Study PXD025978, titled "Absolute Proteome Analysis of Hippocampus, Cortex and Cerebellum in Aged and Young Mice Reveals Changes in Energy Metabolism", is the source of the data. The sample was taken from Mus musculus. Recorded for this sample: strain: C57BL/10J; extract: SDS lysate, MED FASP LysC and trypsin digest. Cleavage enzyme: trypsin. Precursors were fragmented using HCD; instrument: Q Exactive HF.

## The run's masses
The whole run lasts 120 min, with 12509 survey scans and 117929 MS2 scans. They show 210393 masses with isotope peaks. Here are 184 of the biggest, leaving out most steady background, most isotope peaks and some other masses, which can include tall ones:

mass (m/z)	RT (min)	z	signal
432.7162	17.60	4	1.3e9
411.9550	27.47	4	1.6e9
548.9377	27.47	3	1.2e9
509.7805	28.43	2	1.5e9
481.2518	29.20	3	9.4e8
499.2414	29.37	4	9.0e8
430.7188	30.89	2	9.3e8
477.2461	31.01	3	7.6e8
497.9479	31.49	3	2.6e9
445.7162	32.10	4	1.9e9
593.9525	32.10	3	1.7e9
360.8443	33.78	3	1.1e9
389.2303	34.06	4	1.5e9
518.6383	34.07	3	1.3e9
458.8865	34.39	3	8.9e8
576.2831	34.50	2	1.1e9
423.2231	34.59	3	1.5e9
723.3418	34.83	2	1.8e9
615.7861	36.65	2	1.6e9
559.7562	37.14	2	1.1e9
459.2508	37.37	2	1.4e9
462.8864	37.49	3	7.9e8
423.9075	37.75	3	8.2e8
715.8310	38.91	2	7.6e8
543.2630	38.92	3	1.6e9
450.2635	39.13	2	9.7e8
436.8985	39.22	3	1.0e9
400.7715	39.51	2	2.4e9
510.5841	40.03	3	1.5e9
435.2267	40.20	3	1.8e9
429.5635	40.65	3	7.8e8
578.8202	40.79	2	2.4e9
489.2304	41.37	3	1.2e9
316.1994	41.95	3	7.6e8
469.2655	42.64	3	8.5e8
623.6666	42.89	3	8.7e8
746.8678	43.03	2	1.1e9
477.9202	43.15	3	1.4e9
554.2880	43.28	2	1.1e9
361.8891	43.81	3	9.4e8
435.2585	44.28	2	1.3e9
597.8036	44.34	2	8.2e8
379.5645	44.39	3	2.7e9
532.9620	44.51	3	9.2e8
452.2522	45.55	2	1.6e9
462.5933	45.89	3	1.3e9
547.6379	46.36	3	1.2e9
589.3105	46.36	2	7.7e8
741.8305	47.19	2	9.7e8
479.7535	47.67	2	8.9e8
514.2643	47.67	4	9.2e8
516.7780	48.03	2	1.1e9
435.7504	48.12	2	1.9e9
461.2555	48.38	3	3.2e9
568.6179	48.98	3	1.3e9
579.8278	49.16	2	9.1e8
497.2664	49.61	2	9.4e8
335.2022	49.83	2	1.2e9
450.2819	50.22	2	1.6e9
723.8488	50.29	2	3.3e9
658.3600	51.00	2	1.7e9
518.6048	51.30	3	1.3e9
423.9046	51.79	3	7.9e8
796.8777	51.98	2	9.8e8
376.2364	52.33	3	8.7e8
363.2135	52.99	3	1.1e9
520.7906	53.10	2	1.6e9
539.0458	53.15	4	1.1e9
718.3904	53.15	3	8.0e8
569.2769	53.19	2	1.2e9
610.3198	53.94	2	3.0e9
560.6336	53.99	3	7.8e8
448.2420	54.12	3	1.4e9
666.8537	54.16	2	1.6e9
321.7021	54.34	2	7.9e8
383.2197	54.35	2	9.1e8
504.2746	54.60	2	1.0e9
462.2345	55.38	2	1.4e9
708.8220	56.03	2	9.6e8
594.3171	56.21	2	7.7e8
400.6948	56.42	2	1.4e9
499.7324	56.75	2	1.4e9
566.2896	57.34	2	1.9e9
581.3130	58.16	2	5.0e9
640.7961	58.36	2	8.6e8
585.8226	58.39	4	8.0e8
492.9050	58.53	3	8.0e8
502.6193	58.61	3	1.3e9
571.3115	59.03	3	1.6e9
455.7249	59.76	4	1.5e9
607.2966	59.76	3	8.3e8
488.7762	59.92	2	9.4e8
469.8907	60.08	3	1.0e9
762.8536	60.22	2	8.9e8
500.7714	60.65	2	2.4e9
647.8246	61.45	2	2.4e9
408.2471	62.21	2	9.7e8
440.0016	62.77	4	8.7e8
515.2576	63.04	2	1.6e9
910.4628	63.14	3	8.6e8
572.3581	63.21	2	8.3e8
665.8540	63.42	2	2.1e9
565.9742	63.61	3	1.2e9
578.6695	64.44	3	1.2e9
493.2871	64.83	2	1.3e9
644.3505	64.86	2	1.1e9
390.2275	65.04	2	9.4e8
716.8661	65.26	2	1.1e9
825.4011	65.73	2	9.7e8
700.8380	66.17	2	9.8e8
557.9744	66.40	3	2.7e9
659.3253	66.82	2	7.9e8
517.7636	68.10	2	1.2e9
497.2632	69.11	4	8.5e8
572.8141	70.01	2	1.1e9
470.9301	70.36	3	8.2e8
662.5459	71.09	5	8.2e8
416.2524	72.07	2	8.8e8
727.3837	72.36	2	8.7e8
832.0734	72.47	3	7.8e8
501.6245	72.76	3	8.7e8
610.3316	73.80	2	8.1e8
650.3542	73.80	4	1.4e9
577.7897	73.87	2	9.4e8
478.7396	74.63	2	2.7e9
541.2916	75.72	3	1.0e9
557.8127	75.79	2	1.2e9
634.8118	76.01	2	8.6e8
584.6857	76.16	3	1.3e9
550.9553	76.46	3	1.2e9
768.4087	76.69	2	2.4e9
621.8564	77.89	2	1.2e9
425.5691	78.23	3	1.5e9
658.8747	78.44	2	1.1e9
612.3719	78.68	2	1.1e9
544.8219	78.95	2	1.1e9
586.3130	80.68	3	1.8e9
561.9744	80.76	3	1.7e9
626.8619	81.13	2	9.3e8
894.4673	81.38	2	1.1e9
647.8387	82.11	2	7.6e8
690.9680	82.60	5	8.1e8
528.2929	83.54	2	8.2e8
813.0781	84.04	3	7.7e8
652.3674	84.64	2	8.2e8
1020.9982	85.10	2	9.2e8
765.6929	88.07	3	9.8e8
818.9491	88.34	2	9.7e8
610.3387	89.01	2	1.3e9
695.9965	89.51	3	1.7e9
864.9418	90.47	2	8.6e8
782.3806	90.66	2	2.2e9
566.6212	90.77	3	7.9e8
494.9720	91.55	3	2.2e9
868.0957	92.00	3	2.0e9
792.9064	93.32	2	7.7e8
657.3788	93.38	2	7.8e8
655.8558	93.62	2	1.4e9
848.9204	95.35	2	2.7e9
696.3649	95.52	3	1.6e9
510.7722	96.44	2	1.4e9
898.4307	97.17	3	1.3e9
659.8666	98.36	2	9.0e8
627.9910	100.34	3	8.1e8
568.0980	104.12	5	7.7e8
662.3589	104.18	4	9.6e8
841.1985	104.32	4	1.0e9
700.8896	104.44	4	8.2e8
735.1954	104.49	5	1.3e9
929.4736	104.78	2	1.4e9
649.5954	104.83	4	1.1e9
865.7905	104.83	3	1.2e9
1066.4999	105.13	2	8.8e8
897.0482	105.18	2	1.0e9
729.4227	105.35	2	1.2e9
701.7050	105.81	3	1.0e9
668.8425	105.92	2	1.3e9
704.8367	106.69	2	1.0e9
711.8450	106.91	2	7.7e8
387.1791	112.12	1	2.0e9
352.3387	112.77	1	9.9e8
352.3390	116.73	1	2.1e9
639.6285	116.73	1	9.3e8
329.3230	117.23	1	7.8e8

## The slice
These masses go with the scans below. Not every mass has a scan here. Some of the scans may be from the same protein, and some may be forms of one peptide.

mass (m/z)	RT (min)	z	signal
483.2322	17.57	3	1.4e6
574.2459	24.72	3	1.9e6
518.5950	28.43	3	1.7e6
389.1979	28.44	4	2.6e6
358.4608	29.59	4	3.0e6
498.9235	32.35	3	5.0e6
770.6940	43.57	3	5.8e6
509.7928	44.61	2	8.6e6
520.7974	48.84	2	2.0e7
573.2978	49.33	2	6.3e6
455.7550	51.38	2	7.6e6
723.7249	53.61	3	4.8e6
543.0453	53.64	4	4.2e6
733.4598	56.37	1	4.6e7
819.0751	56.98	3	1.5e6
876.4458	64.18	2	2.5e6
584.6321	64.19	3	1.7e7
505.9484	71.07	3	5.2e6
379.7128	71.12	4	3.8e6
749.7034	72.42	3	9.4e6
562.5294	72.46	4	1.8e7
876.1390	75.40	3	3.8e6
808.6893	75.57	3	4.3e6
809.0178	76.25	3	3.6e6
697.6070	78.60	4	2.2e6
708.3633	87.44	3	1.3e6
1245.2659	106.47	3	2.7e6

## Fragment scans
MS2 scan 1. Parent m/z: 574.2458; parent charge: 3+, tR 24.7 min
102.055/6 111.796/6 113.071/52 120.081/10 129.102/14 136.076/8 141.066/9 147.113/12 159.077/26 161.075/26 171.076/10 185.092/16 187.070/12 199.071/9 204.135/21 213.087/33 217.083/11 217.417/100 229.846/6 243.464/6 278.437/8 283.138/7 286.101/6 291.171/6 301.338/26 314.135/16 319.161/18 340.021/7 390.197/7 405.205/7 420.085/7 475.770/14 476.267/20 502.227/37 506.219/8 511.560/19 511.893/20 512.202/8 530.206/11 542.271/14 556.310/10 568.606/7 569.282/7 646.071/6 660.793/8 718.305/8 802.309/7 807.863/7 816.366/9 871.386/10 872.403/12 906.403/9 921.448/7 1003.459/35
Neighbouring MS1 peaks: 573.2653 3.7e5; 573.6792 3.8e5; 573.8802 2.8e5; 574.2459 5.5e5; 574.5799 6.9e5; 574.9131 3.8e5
Peaks accounted for: 147.113 -> y1 +K, 204.135 -> y2 +G, 291.171 -> y3 +S, 405.205 -> y4 +N, 542.271 -> y5 +H, 906.403 -> y8 +SNY, 1003.459 -> y9 +P, 502.227 -> y9++, 660.793 -> y12++ +TSE, 718.305 -> y13++ +D, 511.560 -> y14+++ +P, 129.102 -> y1-H2O, 161.075 -> a2, 314.135 -> internal PDT, 530.206 -> internal PDTSE, 102.055 -> imm E, 136.076 -> imm Y, 511.893 -> y14+++ isotope
Ranked matches:
1. GMPDTSEPSNYHNSGK - near certain, 99%
Source protein: Rho GTPase-activating protein 32 (Arhgap32, Q811P8)

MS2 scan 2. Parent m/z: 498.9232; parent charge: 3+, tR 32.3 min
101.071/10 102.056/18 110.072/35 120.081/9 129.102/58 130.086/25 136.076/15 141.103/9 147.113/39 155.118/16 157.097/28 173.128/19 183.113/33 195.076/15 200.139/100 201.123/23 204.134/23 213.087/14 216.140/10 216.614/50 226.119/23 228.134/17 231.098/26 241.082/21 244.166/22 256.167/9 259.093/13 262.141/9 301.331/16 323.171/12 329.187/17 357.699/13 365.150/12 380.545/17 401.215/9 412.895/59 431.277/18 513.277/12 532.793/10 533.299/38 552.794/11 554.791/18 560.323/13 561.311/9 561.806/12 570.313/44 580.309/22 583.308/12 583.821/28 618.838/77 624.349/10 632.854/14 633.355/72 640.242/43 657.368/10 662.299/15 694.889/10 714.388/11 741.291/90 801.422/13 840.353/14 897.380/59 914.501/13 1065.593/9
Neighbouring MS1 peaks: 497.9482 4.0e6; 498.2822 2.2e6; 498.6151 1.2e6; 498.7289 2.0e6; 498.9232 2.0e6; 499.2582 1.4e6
Peaks accounted for: 147.113 -> y1 +K, 431.277 -> y4 +AGR, 216.140 -> y4++, 657.368 -> y6 +PE, 329.187 -> y6++, 714.388 -> y7 +G, 357.699 -> y7++, 801.422 -> y8 +S, 401.215 -> y8++, 914.501 -> y9 +L, 570.313 -> y11++ +PQ, 380.545 -> y11+++, 618.838 -> y12++ +P, 412.895 -> y12+++, 259.093 -> b2 +EE, 129.102 -> y1-H2O, 130.086 -> y1-NH3, 513.277 -> y10-NH3++, 561.311 -> y11-H2O++, 241.082 -> b2-H2O, 102.056 -> a1, 231.098 -> a2, 323.171 -> internal PPQ, 580.309 -> internal PPQLSG, 101.071 -> imm Q
Ranked matches:
1. EEPPQLSGPEAGRK - near certain, 99%
Source protein: Protein PRRC2A (Prrc2a, Q7TSC1)

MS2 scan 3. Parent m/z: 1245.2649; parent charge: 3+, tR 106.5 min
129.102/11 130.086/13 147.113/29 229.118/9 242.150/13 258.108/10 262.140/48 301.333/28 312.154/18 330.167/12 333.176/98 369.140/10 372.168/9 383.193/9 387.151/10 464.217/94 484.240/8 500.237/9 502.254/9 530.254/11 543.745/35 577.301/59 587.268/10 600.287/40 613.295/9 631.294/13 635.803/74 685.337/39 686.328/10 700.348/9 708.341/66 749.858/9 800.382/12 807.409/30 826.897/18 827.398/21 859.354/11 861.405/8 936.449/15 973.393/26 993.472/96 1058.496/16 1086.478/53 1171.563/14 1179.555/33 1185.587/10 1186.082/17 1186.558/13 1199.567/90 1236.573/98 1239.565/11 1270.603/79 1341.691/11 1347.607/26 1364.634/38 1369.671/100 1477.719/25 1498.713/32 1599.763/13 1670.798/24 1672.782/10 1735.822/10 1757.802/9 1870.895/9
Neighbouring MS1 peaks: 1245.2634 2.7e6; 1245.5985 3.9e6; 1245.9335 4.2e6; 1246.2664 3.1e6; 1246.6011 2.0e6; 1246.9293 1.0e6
Peaks accounted for: 147.113 -> y1 +K, 262.140 -> y2 +D, 333.176 -> y3 +A, 464.217 -> y4 +M, 577.301 -> y5 +L, 708.341 -> y6 +M, 807.409 -> y7 +V, 936.449 -> y8 +E, 993.472 -> y9 +G, 1179.555 -> y10 +W, 1236.573 -> y11 +G, 1364.634 -> y12 +Q, 1477.719 -> y13 +L, 859.354 -> b8, 973.393 -> b9 +N, 1086.478 -> b10 +L, 543.745 -> b10++, 1199.567 -> b11 +L, 600.287 -> b11++, 1270.603 -> b12 +A, 635.803 -> b12++, 1369.671 -> b13 +V, 685.337 -> b13++, 1498.713 -> b14 +E, 749.858 -> b14++, 1599.763 -> b15 +T, 800.382 -> b15++, 1670.798 -> b16 +A, 129.102 -> y1-H2O, 130.086 -> y1-NH3, 1347.607 -> y12-NH3, 826.897 -> b16-H2O++, 1171.563 -> a11, 229.118 -> internal VE, 242.150 -> internal QL, 258.108 -> internal EQ, 312.154 -> internal VET-H2O, 330.167 -> internal VET, 369.140 -> internal EEQ-H2O, 372.168 -> internal QGW, 387.151 -> internal EEQ, 500.237 -> internal LEEQ, 827.398 -> b16-H2O++ isotope
Ranked matches:
1. [Acetyl]-AEGDNRSSNLLAVETASLEEQLQGWGEVMLMADK - near certain, 99%
Source protein: ADP-ribosylation factor-like protein 6-interacting protein 1 (Arl6ip1, Q9JKW0)

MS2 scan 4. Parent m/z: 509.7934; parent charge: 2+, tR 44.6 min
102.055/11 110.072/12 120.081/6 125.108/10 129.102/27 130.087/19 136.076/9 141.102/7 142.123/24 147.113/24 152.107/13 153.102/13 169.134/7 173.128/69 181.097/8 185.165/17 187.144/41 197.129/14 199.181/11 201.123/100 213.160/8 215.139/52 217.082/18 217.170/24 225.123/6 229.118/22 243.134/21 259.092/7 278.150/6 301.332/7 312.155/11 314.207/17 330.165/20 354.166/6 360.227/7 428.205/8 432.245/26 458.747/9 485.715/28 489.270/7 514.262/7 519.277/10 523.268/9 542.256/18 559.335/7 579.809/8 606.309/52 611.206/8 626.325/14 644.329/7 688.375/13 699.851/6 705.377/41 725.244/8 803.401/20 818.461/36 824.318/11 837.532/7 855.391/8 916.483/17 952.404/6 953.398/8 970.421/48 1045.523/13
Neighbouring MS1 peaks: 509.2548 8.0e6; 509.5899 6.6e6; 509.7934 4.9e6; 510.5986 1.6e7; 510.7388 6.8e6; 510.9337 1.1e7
Peaks accounted for: 147.113 -> y1 +K, 432.245 -> y4 +PST, 519.277 -> y5 +S, 606.309 -> y6 +S, 705.377 -> y7 +V, 818.461 -> y8 +L, 201.123 -> b2 +SL, 314.207 -> b3 +L, 129.102 -> y1-H2O, 130.087 -> y1-NH3, 173.128 -> a2
Ranked matches:
1. SLLVSSPSTK - near certain, 99%
Source protein: Rho GTPase-activating protein 32 (Arhgap32, Q811P8)

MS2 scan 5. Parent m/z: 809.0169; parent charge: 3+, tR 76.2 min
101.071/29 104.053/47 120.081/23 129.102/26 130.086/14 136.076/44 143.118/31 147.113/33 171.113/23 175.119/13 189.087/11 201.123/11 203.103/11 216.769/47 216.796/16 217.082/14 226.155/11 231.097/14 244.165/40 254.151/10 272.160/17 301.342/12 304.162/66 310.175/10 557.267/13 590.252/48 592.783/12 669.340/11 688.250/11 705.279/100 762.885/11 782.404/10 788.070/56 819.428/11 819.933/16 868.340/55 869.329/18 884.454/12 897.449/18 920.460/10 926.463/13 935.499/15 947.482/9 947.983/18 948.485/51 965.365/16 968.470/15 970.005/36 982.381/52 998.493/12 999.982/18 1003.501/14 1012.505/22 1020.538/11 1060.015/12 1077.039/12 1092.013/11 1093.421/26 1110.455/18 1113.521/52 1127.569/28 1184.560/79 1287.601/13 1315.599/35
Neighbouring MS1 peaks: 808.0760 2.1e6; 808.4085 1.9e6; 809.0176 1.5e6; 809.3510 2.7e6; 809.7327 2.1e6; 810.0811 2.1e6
Peaks accounted for: 175.119 -> y1 +R, 304.162 -> y2 +E, 590.252 -> y5 +GND, 705.279 -> y6 +N[Deamidated], 868.340 -> y7 +Y, 982.381 -> y8 +N, 1110.455 -> y9 +Q, 217.082 -> b2 +DT, 897.449 -> b7, 998.493 -> b8 +T, 1113.521 -> b9 +D, 557.267 -> b9++, 1184.560 -> b10 +A, 592.783 -> b10++, 1315.599 -> b11 +M, 688.250 -> y6-NH3, 965.365 -> y8-NH3, 1093.421 -> y9-NH3, 189.087 -> a2, 1287.601 -> a11, 101.071 -> imm Q, 104.053 -> imm M, 120.081 -> imm F, 136.076 -> imm Y
Ranked matches:
1. DTFLRTYTDAMQNYN[Deamidated]GNDER - near certain, 98%
Source protein: Tetraspanin-7 (Tspan7, Q62283)

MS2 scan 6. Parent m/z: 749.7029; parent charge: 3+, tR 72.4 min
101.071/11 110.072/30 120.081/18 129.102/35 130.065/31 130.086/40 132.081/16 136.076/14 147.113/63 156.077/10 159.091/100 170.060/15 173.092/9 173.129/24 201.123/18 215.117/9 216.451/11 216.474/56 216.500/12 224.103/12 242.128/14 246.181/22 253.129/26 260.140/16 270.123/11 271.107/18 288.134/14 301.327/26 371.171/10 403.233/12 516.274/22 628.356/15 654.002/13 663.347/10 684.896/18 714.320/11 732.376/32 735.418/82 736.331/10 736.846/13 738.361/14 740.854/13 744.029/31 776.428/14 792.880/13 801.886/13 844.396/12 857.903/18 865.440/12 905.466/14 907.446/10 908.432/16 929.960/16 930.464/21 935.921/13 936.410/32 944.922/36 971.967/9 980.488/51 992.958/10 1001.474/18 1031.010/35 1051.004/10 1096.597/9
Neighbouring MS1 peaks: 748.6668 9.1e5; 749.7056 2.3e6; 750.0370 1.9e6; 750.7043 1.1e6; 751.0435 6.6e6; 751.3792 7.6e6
Peaks accounted for: 147.113 -> y1 +K, 246.181 -> y2 +V, 663.347 -> y6, 776.428 -> y7 +I, 905.466 -> y8 +E, 865.440 -> y14++, 929.960 -> y15++ +E, 980.488 -> y16++ +T, 1031.010 -> y17++ +T, 288.134 -> b2 +WT, 736.331 -> b11++, 792.880 -> b12++ +I, 844.396 -> b13++ +C, 944.922 -> b15++ +SN, 1001.474 -> b16++ +L, 1051.004 -> b17++ +V, 129.102 -> y1-H2O, 130.086 -> y1-NH3, 971.967 -> y16-NH3++, 270.123 -> b2-H2O, 371.171 -> b3-H2O, 935.921 -> b15-H2O++, 936.410 -> b15-NH3++, 992.958 -> b16-NH3++, 260.140 -> a2, 744.029 -> precursor-NH3+++, 101.071 -> imm Q, 110.072 -> imm H, 120.081 -> imm F, 159.091 -> imm W, 930.464 -> y15++ isotope
Ranked matches:
1. WTTEQQQRFHEICSNLVK - near certain, 99%
Source protein: ADP-ribosylation factor-like protein 6-interacting protein 1 (Arl6ip1, Q9JKW0)

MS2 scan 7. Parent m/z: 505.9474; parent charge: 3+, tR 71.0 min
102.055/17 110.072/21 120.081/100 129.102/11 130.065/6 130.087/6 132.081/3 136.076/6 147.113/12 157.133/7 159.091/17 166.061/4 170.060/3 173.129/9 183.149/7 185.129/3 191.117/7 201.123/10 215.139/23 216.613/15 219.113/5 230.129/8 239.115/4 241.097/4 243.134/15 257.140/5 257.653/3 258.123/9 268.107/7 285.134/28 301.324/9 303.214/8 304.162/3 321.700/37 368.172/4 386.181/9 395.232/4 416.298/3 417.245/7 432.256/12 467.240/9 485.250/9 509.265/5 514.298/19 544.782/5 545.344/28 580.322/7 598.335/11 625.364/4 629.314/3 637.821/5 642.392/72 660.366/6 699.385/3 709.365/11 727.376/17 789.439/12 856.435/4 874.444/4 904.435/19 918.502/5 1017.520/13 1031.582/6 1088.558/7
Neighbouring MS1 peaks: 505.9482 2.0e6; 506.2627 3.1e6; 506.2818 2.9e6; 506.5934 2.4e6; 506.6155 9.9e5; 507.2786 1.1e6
Peaks accounted for: 147.113 -> y1 +K, 303.214 -> y2 +R, 432.256 -> y3 +E, 545.344 -> y4 +L, 642.392 -> y5 +P, 321.700 -> y5++, 395.232 -> y6++ +F, 918.502 -> y7 +E, 1031.582 -> y8 +I, 285.134 -> b2 +FH, 386.181 -> b3 +T, 485.250 -> b4 +V, 598.335 -> b5 +I, 727.376 -> b6 +E, 874.444 -> b7 +F, 129.102 -> y1-H2O, 130.087 -> y1-NH3, 625.364 -> y5-NH3, 368.172 -> b3-H2O, 467.240 -> b4-H2O, 580.322 -> b5-H2O, 709.365 -> b6-H2O, 856.435 -> b7-H2O, 257.140 -> a2, 699.385 -> a6, 173.129 -> internal TV-CO, 201.123 -> internal TV, 239.115 -> internal HT, 102.055 -> imm E, 110.072 -> imm H, 120.081 -> imm F
Ranked matches:
1. FHTVIEFPLERK - near certain, 99%
Source protein: Rho GTPase-activating protein 32 (Arhgap32, Q811P8)
Likely co-fragmented peptide: LEWAIDEDELRK/3 at m/z 506.26, with 243.134 -> b2, 416.298 -> y3, 660.366 -> y5, 904.435 -> y7, 1017.520 -> y8, 1088.558 -> y9

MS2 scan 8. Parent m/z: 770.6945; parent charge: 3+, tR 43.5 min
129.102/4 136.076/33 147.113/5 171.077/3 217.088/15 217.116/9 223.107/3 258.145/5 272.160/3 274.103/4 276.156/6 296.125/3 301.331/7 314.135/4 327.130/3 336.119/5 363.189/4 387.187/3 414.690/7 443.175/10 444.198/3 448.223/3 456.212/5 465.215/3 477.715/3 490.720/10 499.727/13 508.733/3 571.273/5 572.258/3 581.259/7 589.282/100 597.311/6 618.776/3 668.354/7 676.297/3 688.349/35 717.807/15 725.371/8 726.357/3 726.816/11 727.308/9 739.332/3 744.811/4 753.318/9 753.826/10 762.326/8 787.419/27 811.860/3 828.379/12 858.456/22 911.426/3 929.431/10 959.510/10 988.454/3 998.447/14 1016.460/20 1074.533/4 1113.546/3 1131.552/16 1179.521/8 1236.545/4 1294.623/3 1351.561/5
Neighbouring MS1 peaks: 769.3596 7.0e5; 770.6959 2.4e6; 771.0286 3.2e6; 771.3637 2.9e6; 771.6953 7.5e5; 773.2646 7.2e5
Peaks accounted for: 147.113 -> y1 +K, 276.156 -> y2 +E, 589.282 -> y5 +PSE, 688.349 -> y6 +V, 787.419 -> y7 +V, 858.456 -> y8 +A, 959.510 -> y9 +T, 1074.533 -> y10 +D, 1131.552 -> y11 +G, 1294.623 -> y12 +Y, 597.311 -> b6, 668.354 -> b7 +A, 725.371 -> b8 +G, 363.189 -> b8++, 828.379 -> b9 +C, 414.690 -> b9++, 929.431 -> b10 +T, 465.215 -> b10++, 1016.460 -> b11 +S, 508.733 -> b11++, 1179.521 -> b12 +Y, 1236.545 -> b13 +G, 618.776 -> b13++, 1351.561 -> b14 +D, 676.297 -> b14++, 726.816 -> b15++ +T, 762.326 -> b16++ +A, 811.860 -> b17++ +V, 129.102 -> y1-H2O, 258.145 -> y2-H2O, 387.187 -> y3-H2O, 571.273 -> y5-H2O, 572.258 -> y5-NH3, 1113.546 -> y11-H2O, 911.426 -> b10-H2O, 456.212 -> b10-H2O++, 998.447 -> b11-H2O, 499.727 -> b11-H2O++, 581.259 -> b12-H2O++, 717.807 -> b15-H2O++, 753.318 -> b16-H2O++, 753.826 -> b16-NH3++, 272.160 -> internal TAV, 274.103 -> internal GDT, 296.125 -> internal PSE-H2O, 314.135 -> internal PSE, 336.119 -> internal YGD, 443.175 -> internal PSEE, 136.076 -> imm Y
Ranked matches:
1. RPGASQAGCTSYGDTAVVPSEEK - near certain, 99%
Source protein: Rho GTPase-activating protein 32 (Arhgap32, Q811P8)

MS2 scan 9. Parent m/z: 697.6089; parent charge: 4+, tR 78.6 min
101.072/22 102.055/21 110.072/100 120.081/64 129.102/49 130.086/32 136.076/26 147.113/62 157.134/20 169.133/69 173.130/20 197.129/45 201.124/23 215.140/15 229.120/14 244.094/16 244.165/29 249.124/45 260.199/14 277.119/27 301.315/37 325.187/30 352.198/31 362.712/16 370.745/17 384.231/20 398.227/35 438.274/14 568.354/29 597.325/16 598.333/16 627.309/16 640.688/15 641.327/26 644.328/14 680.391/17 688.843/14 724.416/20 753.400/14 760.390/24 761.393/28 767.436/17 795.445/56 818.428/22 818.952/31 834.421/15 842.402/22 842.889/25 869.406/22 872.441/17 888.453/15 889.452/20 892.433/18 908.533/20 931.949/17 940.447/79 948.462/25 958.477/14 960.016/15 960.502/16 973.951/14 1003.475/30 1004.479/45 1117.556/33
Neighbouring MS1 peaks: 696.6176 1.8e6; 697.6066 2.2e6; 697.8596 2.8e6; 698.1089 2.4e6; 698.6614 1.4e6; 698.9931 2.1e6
Peaks accounted for: 147.113 -> y1 +K, 834.421 -> y7, 842.402 -> y14++, 940.447 -> y16++ +PV, 627.309 -> y16+++, 1117.556 -> y20++, 724.416 -> b7, 362.712 -> b7++, 795.445 -> b8 +A, 398.227 -> b8++, 908.533 -> b9 +L, 129.102 -> y1-H2O, 130.086 -> y1-NH3, 948.462 -> y8-NH3, 931.949 -> y16-NH3++, 101.072 -> imm Q, 102.055 -> imm E
Ranked matches:
1. SRNVPVAALPVTQQMTEMSISREDK - very likely, 90%
Source protein: AN1-type zinc finger protein 5 (Zfand5, O88878)

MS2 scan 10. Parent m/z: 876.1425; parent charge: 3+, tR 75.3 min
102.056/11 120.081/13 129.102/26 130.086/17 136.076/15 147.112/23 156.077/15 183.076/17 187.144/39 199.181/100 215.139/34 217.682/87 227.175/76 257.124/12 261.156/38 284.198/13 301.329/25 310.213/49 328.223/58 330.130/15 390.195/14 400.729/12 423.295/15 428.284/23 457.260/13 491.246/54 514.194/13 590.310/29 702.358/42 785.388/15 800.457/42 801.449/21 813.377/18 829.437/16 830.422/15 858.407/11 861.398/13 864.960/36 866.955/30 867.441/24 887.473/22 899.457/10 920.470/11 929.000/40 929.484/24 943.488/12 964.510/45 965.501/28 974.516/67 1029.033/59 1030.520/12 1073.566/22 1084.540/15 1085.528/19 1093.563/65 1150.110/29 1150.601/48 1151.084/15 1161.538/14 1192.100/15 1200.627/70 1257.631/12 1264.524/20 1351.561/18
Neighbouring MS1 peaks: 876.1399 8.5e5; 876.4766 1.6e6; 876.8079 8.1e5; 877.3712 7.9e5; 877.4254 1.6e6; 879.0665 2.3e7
Peaks accounted for: 147.112 -> y1 +K, 261.156 -> y2 +N, 390.195 -> y3 +E, 491.246 -> y4 +T, 590.310 -> y5 +V, 800.457 -> y7 +PI, 400.729 -> y7++, 887.473 -> y8 +S, 974.516 -> y9 +S, 1073.566 -> y10 +V, 829.437 -> y15++, 864.960 -> y16++ +A, 929.000 -> y17++ +Q, 964.510 -> y18++ +A, 1029.033 -> y19++ +E, 1093.563 -> y20++ +E, 1150.110 -> y21++ +L, 1200.627 -> y22++ +T, 227.175 -> b2 +LL, 328.223 -> b3 +T, 129.102 -> y1-H2O, 130.086 -> y1-NH3, 920.470 -> y17-NH3++, 1084.540 -> y20-H2O++, 1192.100 -> y22-NH3++, 310.213 -> b3-H2O, 423.295 -> b4-H2O, 199.181 -> a2, 187.144 -> internal LT-CO, 215.139 -> internal LT, 330.130 -> internal EEA, 102.056 -> imm E
Ranked matches:
1. LLTLEEAQARTQAQVSSPIVTENK - near certain, 99%
Source protein: Rho GTPase-activating protein 32 (Arhgap32, Q811P8)

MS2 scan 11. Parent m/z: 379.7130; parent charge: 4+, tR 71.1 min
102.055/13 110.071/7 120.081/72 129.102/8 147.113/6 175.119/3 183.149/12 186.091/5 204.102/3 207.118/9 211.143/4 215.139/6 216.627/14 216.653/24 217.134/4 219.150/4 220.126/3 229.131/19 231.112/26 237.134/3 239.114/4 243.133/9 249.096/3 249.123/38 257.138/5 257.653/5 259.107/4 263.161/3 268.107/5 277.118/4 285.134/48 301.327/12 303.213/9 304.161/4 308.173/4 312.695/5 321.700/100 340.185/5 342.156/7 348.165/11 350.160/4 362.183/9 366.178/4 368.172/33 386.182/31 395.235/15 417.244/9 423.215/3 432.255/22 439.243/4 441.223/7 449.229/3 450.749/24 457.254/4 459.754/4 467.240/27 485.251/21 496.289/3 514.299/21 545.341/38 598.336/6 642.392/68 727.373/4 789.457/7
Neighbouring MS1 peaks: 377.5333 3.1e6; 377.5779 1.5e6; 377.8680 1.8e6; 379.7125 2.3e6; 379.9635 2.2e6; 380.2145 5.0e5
Same neutral mass as scan 7, in a different charge state and at about the same time. Shared peaks include that scan's b6, y1, y2, y3, y4, y5, y5++ and y6++.
Peaks accounted for: 147.113 -> y1 +K, 303.213 -> y2 +R, 432.255 -> y3 +E, 545.341 -> y4 +L, 642.392 -> y5 +P, 321.700 -> y5++, 789.457 -> y6 +F, 395.235 -> y6++, 459.754 -> y7++ +E, 285.134 -> b2 +FH, 386.182 -> b3 +T, 485.251 -> b4 +V, 243.133 -> b4++, 598.336 -> b5 +I, 727.373 -> b6 +E, 129.102 -> y1-H2O, 312.695 -> y5-H2O++, 450.749 -> y7-H2O++, 368.172 -> b3-H2O, 467.240 -> b4-H2O, 257.138 -> a2, 457.254 -> a4, 183.149 -> internal PL-CO, 211.143 -> internal PL, 239.114 -> internal HT, 249.123 -> internal EF-CO, 259.107 -> internal EF-H2O, 277.118 -> internal EF, 340.185 -> internal PLE, 496.289 -> internal PLER, 102.055 -> imm E, 110.071 -> imm H, 120.081 -> imm F
Ranked matches:
1. FHTVIEFPLERK - near certain, 99%
Source protein: Rho GTPase-activating protein 32 (Arhgap32, Q811P8)

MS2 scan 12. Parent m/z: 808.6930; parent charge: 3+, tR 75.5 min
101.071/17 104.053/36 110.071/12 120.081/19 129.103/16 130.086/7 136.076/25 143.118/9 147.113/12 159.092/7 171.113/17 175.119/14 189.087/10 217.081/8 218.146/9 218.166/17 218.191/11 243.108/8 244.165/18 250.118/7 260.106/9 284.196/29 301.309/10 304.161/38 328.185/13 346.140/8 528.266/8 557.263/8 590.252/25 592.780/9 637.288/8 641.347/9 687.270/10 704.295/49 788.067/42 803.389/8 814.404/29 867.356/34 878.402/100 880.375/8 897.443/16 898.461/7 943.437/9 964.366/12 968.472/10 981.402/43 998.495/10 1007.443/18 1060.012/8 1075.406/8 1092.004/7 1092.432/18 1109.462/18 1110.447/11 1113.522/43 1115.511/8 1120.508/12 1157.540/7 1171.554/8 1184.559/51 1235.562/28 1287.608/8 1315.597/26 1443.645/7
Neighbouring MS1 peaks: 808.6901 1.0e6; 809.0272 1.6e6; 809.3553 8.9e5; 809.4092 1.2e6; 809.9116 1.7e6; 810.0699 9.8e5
Relative to scan 5, this peptide measures about 0.97 Da lighter. Recurring here: scan 5's b9, b9++, b10, b10++, b11, y1, y2 and y5. Moved by the same mass: that scan's y6 to 704.295, y7 to 867.356, y8 to 981.402, y9 to 1109.462.
Peaks accounted for: 175.119 -> y1 +R, 304.161 -> y2 +E, 590.252 -> y5 +GND, 704.295 -> y6 +N, 867.356 -> y7 +Y, 981.402 -> y8 +N, 1109.462 -> y9 +Q, 217.081 -> b2 +DT, 897.443 -> b7, 998.495 -> b8 +T, 1113.522 -> b9 +D, 557.263 -> b9++, 1184.559 -> b10 +A, 592.780 -> b10++, 1315.597 -> b11 +M, 1443.645 -> b12 +Q, 687.270 -> y6-NH3, 964.366 -> y8-NH3, 1092.432 -> y9-NH3, 346.140 -> b3-H2O, 189.087 -> a2, 1287.608 -> a11, 243.108 -> internal QN, 260.106 -> internal MQ, 101.071 -> imm Q, 104.053 -> imm M, 120.081 -> imm F, 136.076 -> imm Y
Ranked matches:
1. DTFLRTYTDAMQNYNGNDER - very likely, 90%
Source protein: Tetraspanin-7 (Tspan7, Q62283)
Likely co-fragmented peptide: AVLVDLEPGTM[Oxidation]DSVR/2 at m/z 809.41, with 171.113 -> b2, 284.196 -> b3, 878.402 -> y8, 1007.443 -> y9, 1235.562 -> y11

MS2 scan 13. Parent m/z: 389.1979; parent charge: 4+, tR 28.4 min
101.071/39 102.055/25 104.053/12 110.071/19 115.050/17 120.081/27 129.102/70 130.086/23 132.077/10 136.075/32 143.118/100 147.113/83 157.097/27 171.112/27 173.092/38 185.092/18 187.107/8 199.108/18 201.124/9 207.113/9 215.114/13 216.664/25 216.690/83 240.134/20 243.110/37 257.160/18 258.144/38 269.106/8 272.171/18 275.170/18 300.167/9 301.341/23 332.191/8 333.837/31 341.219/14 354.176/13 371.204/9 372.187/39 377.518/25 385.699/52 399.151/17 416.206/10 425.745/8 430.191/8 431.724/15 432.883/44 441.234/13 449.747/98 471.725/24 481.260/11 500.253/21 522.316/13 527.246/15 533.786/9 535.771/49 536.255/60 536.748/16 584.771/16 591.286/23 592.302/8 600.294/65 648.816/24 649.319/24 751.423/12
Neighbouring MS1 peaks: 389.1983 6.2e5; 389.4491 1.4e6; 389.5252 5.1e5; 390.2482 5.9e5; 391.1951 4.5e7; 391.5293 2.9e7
Peaks accounted for: 147.113 -> y1 +K, 449.747 -> y6++, 300.167 -> y6+++, 535.771 -> y8++ +GD, 600.294 -> y9++ +E, 648.816 -> y10++ +P, 432.883 -> y10+++, 171.112 -> b2 +AV, 258.144 -> b3 +S, 129.102 -> y1-H2O, 130.086 -> y1-NH3, 441.234 -> y6-NH3++, 591.286 -> y9-H2O++, 240.134 -> b3-H2O, 143.118 -> a2, 399.151 -> internal PEGD, 102.055 -> imm E, 120.081 -> imm F, 136.075 -> imm Y, 649.319 -> y10++ isotope
Ranked matches:
1. AVSPEGDERFYRK - near certain, 99%
Source protein: Rho GTPase-activating protein 32 (Arhgap32, Q811P8)

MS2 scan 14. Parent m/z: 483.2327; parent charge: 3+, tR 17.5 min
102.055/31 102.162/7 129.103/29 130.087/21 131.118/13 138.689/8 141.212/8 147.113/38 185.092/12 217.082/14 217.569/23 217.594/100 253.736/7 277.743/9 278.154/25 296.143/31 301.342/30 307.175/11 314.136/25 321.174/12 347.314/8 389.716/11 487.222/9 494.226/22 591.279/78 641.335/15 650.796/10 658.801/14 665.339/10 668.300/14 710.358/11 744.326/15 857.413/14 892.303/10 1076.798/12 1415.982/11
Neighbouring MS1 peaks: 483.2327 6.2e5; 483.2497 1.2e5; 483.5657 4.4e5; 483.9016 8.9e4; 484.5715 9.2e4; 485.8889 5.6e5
Peaks accounted for: 147.113 -> y1 +K, 278.154 -> y2 +M, 494.226 -> y4 +SE, 591.279 -> y5 +P, 296.143 -> y5++, 641.335 -> b5, 321.174 -> b5++, 857.413 -> b7 +SE, 129.103 -> y1-H2O, 130.087 -> y1-NH3, 658.801 -> y11-H2O++, 710.358 -> b6-H2O, 314.136 -> internal SEP, 487.222 -> internal RNES, 102.055 -> imm E
Ranked matches:
1. LQRNESEPSEMK - very likely, 90%
Source protein: Rho GTPase-activating protein 32 (Arhgap32, Q811P8)

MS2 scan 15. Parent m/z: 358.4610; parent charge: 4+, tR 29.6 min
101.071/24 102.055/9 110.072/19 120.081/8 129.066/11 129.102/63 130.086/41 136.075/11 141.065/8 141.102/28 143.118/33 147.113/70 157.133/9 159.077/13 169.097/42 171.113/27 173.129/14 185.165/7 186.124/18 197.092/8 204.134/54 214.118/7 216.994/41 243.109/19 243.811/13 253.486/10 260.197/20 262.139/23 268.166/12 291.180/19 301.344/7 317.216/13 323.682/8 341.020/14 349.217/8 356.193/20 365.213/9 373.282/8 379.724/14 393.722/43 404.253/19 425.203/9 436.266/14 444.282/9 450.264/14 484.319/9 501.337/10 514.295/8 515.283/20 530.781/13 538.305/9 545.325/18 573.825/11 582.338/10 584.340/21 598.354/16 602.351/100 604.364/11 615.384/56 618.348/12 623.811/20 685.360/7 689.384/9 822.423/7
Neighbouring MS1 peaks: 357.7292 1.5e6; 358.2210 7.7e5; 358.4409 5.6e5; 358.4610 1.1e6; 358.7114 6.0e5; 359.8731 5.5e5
Peaks accounted for: 147.113 -> y1 +K, 204.134 -> y2 +G, 317.216 -> y3 +L, 404.253 -> y4 +S, 582.338 -> y11++, 169.097 -> b2 +PA, 268.166 -> b3 +V, 365.213 -> b7++, 243.811 -> b7+++, 393.722 -> b8++ +G, 450.264 -> b9++ +L, 514.295 -> b10++ +Q, 129.102 -> y1-H2O, 130.086 -> y1-NH3, 186.124 -> y2-H2O, 515.283 -> y5-NH3, 538.305 -> y10-NH3++, 573.825 -> y11-NH3++, 141.102 -> a2, 689.384 -> internal PRHGLQ, 101.071 -> imm Q, 110.072 -> imm H
Ranked matches:
1. PAVAPRHGLQSLGK - near certain, 99%
Source protein: Protein PRRC2A (Prrc2a, Q7TSC1)

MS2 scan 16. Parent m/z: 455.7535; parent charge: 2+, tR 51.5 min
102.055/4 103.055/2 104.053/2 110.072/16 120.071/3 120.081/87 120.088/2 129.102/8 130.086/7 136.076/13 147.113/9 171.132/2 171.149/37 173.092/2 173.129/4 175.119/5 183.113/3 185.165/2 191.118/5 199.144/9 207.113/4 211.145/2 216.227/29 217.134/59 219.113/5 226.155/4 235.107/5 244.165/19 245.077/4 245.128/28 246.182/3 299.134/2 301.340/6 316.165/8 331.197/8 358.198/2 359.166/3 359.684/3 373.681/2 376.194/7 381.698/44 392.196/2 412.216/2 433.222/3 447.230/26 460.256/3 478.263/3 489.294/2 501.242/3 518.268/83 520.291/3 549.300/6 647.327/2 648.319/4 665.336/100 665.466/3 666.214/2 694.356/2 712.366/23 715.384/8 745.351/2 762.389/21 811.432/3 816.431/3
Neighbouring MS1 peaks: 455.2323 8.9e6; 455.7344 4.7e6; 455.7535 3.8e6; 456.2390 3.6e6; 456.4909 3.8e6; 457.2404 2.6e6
Peaks accounted for: 147.113 -> y1 +K, 244.165 -> y2 +P, 331.197 -> y3 +S, 478.263 -> y4 +F, 549.300 -> y5 +A, 712.366 -> y6 +Y, 811.432 -> y7 +V, 199.144 -> b2 +VV, 129.102 -> y1-H2O, 130.086 -> y1-NH3, 226.155 -> y2-H2O, 460.256 -> y4-H2O, 694.356 -> y6-H2O, 171.149 -> a2, 120.081 -> imm F, 136.076 -> imm Y
Ranked matches:
1. VVYAFSPK - near certain, 99%
Source protein: Rho GTPase-activating protein 32 (Arhgap32, Q811P8)
Likely co-fragmented peptide: FPFAANSR/2 at m/z 455.23, with 175.119 -> y1, 245.128 -> b2, 376.194 -> y3, 392.196 -> b3, 447.230 -> y4, 518.268 -> y5, 665.336 -> y6, 762.389 -> y7

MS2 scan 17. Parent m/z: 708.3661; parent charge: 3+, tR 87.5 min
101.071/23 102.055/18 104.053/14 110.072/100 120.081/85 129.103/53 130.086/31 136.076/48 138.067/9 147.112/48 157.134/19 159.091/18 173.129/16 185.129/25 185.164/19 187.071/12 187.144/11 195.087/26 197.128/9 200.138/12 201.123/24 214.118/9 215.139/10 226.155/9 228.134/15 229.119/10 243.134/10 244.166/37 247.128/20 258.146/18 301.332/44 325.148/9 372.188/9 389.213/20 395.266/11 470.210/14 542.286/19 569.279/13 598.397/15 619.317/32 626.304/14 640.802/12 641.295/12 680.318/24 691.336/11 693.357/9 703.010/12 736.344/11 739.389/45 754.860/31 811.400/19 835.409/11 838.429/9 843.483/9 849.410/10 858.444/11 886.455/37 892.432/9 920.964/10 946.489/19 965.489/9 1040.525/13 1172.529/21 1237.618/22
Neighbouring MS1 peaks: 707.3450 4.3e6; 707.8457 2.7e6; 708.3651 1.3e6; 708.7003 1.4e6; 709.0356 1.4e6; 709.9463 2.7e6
Peaks accounted for: 147.112 -> y1 +K, 389.213 -> y3 +NQ, 843.483 -> y7, 946.489 -> y8 +C, 542.286 -> y9++ +H, 1237.618 -> y11 +PG, 619.317 -> y11++, 195.087 -> b2 +HG, 470.210 -> b4 +FQ, 569.279 -> b5 +V, 626.304 -> b6 +G, 739.389 -> b7 +L, 886.455 -> b8 +F, 1040.525 -> b10 +PG, 640.802 -> b12++ +HC, 754.860 -> b14++ +VE, 811.400 -> b15++ +L, 129.103 -> y1-H2O, 130.086 -> y1-NH3, 258.146 -> y2-NH3, 372.188 -> y3-NH3, 965.489 -> b9-H2O, 200.138 -> internal QV-CO, 201.123 -> internal VE-CO, 215.139 -> internal EL-CO, 228.134 -> internal QV, 229.119 -> internal VE, 243.134 -> internal EL, 101.071 -> imm Q, 102.055 -> imm E, 110.072 -> imm H, 120.081 -> imm F
Ranked matches:
1. HGFQVGLFPGHCVELINQK - near certain, 99%
Source protein: Rho GTPase-activating protein 32 (Arhgap32, Q811P8)

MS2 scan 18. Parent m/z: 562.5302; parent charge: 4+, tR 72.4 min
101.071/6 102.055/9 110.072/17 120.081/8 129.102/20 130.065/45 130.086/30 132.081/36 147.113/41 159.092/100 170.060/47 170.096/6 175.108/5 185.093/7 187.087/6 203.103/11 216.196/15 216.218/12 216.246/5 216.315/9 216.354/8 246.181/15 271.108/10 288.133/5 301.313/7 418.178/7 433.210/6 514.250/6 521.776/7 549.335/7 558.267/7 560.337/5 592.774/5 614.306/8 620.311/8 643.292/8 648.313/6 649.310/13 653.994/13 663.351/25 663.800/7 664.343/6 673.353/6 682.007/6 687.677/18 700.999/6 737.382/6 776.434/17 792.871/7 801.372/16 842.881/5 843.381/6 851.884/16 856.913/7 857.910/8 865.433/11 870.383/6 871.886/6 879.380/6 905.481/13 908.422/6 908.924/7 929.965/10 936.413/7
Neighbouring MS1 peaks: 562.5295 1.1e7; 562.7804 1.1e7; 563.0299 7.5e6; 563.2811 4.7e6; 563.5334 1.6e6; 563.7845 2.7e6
The same neutral mass as scan 6, at another charge and at about the same time. Shared peaks include that scan's b12++, y1, y2, y6, y7, y8, y14++ and y15++.
Peaks accounted for: 147.113 -> y1 +K, 246.181 -> y2 +V, 560.337 -> y5 +SNL, 663.351 -> y6 +C, 776.434 -> y7 +I, 905.481 -> y8 +E, 521.776 -> y9++ +H, 673.353 -> y11++ +RF, 737.382 -> y12++ +Q, 865.433 -> y14++ +QQ, 929.965 -> y15++ +E, 620.311 -> y15+++, 653.994 -> y16+++ +T, 687.677 -> y17+++ +T, 288.133 -> b2 +WT, 792.871 -> b12++, 700.999 -> b17+++, 129.102 -> y1-H2O, 130.086 -> y1-NH3, 664.343 -> y11-H2O++, 879.380 -> b14-NH3++, 936.413 -> b15-NH3++, 558.267 -> precursor-NH3++++, 175.108 -> internal TT-CO, 185.093 -> internal TT-H2O, 203.103 -> internal TT, 418.178 -> internal ICSN, 101.071 -> imm Q, 102.055 -> imm E, 110.072 -> imm H, 120.081 -> imm F, 159.092 -> imm W
Ranked matches:
1. WTTEQQQRFHEICSNLVK - near certain, 99%
Source protein: ADP-ribosylation factor-like protein 6-interacting protein 1 (Arl6ip1, Q9JKW0)

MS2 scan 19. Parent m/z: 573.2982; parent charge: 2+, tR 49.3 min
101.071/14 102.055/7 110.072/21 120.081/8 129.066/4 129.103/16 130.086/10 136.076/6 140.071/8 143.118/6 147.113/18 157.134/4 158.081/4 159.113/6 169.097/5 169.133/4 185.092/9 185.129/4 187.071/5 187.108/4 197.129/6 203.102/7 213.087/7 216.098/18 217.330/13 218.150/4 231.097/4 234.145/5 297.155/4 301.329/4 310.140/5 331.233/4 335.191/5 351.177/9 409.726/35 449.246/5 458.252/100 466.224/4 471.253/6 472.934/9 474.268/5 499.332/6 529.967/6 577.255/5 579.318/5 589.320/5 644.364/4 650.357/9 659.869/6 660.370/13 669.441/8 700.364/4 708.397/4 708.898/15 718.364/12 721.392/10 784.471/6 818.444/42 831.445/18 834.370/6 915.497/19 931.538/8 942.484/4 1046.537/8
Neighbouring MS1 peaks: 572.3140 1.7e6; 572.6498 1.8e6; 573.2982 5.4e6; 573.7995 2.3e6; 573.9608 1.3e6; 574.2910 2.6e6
Peaks accounted for: 147.113 -> y1 +K, 234.145 -> y2 +S, 335.191 -> y3 +T, 579.318 -> y5 +LM, 650.357 -> y6 +A, 721.392 -> y7 +A, 818.444 -> y8 +P, 409.726 -> y8++, 915.497 -> y9 +P, 458.252 -> y9++, 231.097 -> b2 +ET, 129.103 -> y1-H2O, 130.086 -> y1-NH3, 449.246 -> y9-H2O++, 213.087 -> b2-H2O, 310.140 -> b3-H2O, 102.055 -> a1, 203.102 -> a2, 157.134 -> internal AL-CO, 169.097 -> internal PA, 185.129 -> internal AL
Ranked matches:
1. ETPPAALMTSK - near certain, 99%
Source protein: Protein PRRC2A (Prrc2a, Q7TSC1)

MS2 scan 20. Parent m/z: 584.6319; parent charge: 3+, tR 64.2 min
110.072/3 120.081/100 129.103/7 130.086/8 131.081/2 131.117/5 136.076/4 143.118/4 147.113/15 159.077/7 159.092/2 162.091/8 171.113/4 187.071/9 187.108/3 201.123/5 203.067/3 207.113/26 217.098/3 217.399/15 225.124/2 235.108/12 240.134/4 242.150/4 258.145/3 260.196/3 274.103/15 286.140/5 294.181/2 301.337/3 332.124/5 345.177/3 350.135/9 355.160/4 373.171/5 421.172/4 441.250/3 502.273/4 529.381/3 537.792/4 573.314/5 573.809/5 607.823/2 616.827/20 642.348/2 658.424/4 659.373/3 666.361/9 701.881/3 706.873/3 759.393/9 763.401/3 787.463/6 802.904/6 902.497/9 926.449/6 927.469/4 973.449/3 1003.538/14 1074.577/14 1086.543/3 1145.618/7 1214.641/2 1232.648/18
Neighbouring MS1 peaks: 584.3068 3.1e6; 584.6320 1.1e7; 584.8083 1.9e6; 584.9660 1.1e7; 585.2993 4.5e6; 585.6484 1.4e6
Peaks accounted for: 147.113 -> y1 +K, 260.196 -> y2 +I, 529.381 -> y4 +RL, 658.424 -> y5 +E, 787.463 -> y6 +E, 902.497 -> y7 +D, 1003.538 -> y8 +T, 502.273 -> y8++, 1074.577 -> y9 +A, 537.792 -> y9++, 1145.618 -> y10 +A, 573.314 -> y10++, 1232.648 -> y11 +S, 616.827 -> y11++, 666.361 -> y12++ +V, 701.881 -> y13++ +A, 759.393 -> y14++ +D, 802.904 -> y15++ +S, 235.108 -> b2 +FS, 350.135 -> b3 +D, 421.172 -> b4 +A, 129.103 -> y1-H2O, 130.086 -> y1-NH3, 1214.641 -> y11-H2O, 607.823 -> y11-H2O++, 217.098 -> b2-H2O, 332.124 -> b3-H2O, 207.113 -> a2, 131.081 -> internal SA-CO, 143.118 -> internal AV-CO, 159.077 -> internal SA, 171.113 -> internal AV, 187.071 -> internal DA, 187.108 -> internal VS, 203.067 -> internal SD, 240.134 -> internal AVS-H2O, 258.145 -> internal AVS, 274.103 -> internal SDA, 286.140 -> internal DAV, 373.171 -> internal SDAV, 120.081 -> imm F
Ranked matches:
1. FSDAVSAATDEERLIK - near certain, 99%
Source protein: Rho GTPase-activating protein 32 (Arhgap32, Q811P8)

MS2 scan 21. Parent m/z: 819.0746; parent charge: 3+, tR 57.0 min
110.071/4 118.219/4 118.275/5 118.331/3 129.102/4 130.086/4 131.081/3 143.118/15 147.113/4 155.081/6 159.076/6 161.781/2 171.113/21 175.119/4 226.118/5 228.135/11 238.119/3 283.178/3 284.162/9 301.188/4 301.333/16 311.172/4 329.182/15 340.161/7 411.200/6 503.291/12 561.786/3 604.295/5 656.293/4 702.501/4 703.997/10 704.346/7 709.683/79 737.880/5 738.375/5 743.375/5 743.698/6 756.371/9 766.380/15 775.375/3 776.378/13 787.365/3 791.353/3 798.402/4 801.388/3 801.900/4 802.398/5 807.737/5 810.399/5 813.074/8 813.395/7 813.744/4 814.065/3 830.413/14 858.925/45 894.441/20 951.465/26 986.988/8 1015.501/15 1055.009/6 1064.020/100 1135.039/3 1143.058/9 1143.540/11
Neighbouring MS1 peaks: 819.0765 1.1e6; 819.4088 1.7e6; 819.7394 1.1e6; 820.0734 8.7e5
Peaks accounted for: 175.119 -> y1 +R, 503.291 -> y4 +LSQ, 604.295 -> y11++, 737.880 -> y14++ +PGI, 766.380 -> y15++ +G, 801.900 -> y16++ +A, 830.413 -> y17++ +G, 858.925 -> y18++ +G, 894.441 -> y19++ +A, 951.465 -> y20++ +N, 986.988 -> y21++ +A, 1015.501 -> y22++ +G, 1064.020 -> y23++ +P, 1143.058 -> y25++ +GT, 171.113 -> b2 +AV, 228.135 -> b3 +G, 329.182 -> b4 +T, 1055.009 -> y23-H2O++, 311.172 -> b4-H2O, 143.118 -> a2, 301.188 -> a4, 813.074 -> precursor-H2O+++, 813.395 -> precursor-NH3+++, 131.081 -> internal GT-CO, 155.081 -> internal PG, 159.076 -> internal GT, 226.118 -> internal PGA, 340.161 -> internal PGAN, 411.200 -> internal PGANA, 738.375 -> y14++ isotope, 802.398 -> y16++ isotope
Ranked matches:
1. AVGTPGANAGGAGPGISAMSRGDLSQR - near certain, 99%
Source protein: Protein PRRC2A (Prrc2a, Q7TSC1)

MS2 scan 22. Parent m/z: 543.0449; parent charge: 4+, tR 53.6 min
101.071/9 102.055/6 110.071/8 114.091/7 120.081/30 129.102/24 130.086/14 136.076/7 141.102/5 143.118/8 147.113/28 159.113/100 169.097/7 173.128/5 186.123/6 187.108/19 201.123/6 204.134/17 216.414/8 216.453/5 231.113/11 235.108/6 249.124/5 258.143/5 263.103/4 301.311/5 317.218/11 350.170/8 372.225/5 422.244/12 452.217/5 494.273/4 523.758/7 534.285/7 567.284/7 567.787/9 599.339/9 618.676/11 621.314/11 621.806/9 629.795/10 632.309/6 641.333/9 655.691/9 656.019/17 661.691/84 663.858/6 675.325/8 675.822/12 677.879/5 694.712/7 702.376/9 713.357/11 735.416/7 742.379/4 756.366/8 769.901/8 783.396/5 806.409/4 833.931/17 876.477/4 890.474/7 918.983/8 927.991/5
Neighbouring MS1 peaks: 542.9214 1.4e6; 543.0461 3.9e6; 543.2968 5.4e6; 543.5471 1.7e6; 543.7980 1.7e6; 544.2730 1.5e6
Peaks accounted for: 147.113 -> y1 +K, 204.134 -> y2 +G, 317.218 -> y3 +L, 159.113 -> y3++, 618.676 -> y16+++, 661.691 -> y17+++ +E, 694.712 -> y18+++ +V, 187.108 -> b2 +SV, 742.379 -> b13++, 806.409 -> b14++ +Q, 656.019 -> b17+++ +LQL, 129.102 -> y1-H2O, 130.086 -> y1-NH3, 186.123 -> y2-H2O, 169.097 -> b2-H2O, 101.071 -> imm Q, 102.055 -> imm E
Ranked matches:
1. SVEERDVINRSPTQLQLGK - very likely, 90%
Source protein: Rho GTPase-activating protein 32 (Arhgap32, Q811P8)

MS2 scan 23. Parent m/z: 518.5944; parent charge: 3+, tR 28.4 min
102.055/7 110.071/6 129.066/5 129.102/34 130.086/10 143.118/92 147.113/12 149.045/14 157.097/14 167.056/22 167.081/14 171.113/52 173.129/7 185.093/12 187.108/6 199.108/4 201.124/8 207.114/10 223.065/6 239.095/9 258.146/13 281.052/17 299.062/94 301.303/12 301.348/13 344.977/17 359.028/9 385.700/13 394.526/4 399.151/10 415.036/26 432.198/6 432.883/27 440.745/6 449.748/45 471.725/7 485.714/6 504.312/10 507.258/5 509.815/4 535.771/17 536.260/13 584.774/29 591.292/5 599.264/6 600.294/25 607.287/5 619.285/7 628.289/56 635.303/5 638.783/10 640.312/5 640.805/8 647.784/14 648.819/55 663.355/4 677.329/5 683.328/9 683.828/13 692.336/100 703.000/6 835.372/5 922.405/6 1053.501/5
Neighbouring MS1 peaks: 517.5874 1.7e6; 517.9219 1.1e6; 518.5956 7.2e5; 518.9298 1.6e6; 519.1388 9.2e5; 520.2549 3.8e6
The same neutral mass as scan 13, at another charge and at about the same time. Recurring here: scan 13's b2, b3, y1, y6++, y8++, y9++, y10++ and y10+++.
Peaks accounted for: 147.113 -> y1 +K, 449.748 -> y6++, 507.258 -> y7++ +D, 535.771 -> y8++ +G, 600.294 -> y9++ +E, 648.819 -> y10++ +P, 432.883 -> y10+++, 692.336 -> y11++ +S, 171.113 -> b2 +AV, 258.146 -> b3 +S, 129.102 -> y1-H2O, 130.086 -> y1-NH3, 440.745 -> y6-H2O++, 1053.501 -> y8-NH3, 591.292 -> y9-H2O++, 640.312 -> y10-NH3++, 683.328 -> y11-H2O++, 683.828 -> y11-NH3++, 143.118 -> a2, 157.097 -> internal SP-CO, 167.081 -> internal SP-H2O, 185.093 -> internal SP, 187.108 -> internal VS, 399.151 -> internal PEGD, 102.055 -> imm E
Ranked matches:
1. AVSPEGDERFYRK - near certain, 99%
Source protein: Rho GTPase-activating protein 32 (Arhgap32, Q811P8)

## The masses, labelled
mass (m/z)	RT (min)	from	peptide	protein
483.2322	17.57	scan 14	LQRNESEPSEMK	Arhgap32
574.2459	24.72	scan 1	GMPDTSEPSNYHNSGK	Arhgap32
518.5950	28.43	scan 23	AVSPEGDERFYRK	Arhgap32
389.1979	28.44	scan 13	AVSPEGDERFYRK	Arhgap32
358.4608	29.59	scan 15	PAVAPRHGLQSLGK	Prrc2a
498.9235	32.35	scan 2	EEPPQLSGPEAGRK	Prrc2a
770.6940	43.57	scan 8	RPGASQAGCTSYGDTAVVPSEEK	Arhgap32
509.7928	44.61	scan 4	SLLVSSPSTK	Arhgap32
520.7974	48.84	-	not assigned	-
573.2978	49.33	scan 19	ETPPAALMTSK	Prrc2a
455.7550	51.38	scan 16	VVYAFSPK	Arhgap32
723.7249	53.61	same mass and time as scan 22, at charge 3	SVEERDVINRSPTQLQLGK	Arhgap32
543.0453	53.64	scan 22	SVEERDVINRSPTQLQLGK	Arhgap32
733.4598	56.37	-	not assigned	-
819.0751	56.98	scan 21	AVGTPGANAGGAGPGISAMSRGDLSQR	Prrc2a
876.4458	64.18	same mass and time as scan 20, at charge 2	FSDAVSAATDEERLIK	Arhgap32
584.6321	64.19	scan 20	FSDAVSAATDEERLIK	Arhgap32
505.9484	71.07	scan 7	FHTVIEFPLERK	Arhgap32
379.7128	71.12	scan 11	FHTVIEFPLERK	Arhgap32
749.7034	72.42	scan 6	WTTEQQQRFHEICSNLVK	Arl6ip1
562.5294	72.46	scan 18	WTTEQQQRFHEICSNLVK	Arl6ip1
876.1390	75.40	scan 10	LLTLEEAQARTQAQVSSPIVTENK	Arhgap32
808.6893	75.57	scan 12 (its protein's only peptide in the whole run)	DTFLRTYTDAMQNYNGNDER	Tspan7 (rests on one peptide)
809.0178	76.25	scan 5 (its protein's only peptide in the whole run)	DTFLRTYTDAMQNYN[Deamidated]GNDER	Tspan7 (rests on one peptide)
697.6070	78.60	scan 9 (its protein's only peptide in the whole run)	SRNVPVAALPVTQQMTEMSISREDK	Zfand5 (rests on one peptide)
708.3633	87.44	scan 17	HGFQVGLFPGHCVELINQK	Arhgap32
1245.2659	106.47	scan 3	[Acetyl]-AEGDNRSSNLLAVETASLEEQLQGWGEVMLMADK	Arl6ip1

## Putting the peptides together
- Scans 1, 4, 7, 8, 10, 11, 13, 14, 16, 17, 20, 22 and 23: 11 peptides of Rho GTPase-activating protein 32 (Arhgap32, Q811P8). These scans cover residues 304-322, 466-481, 587-620, 635-646, 677-688, 887-894, 942-960, 1063-1085, 1821-1833 and 1913-1928 of its 2089 residues.
- Scans 2, 15, 19 and 21: 4 peptides of Protein PRRC2A (Prrc2a, Q7TSC1). These scans cover residues 36-49, 891-904 and 1335-1372 of its 2158 residues.
- Scans 3, 6 and 18: 2 peptides of ADP-ribosylation factor-like protein 6-interacting protein 1 (Arl6ip1, Q9JKW0). These scans cover residues 2-35 and 97-114 of its 203 residues.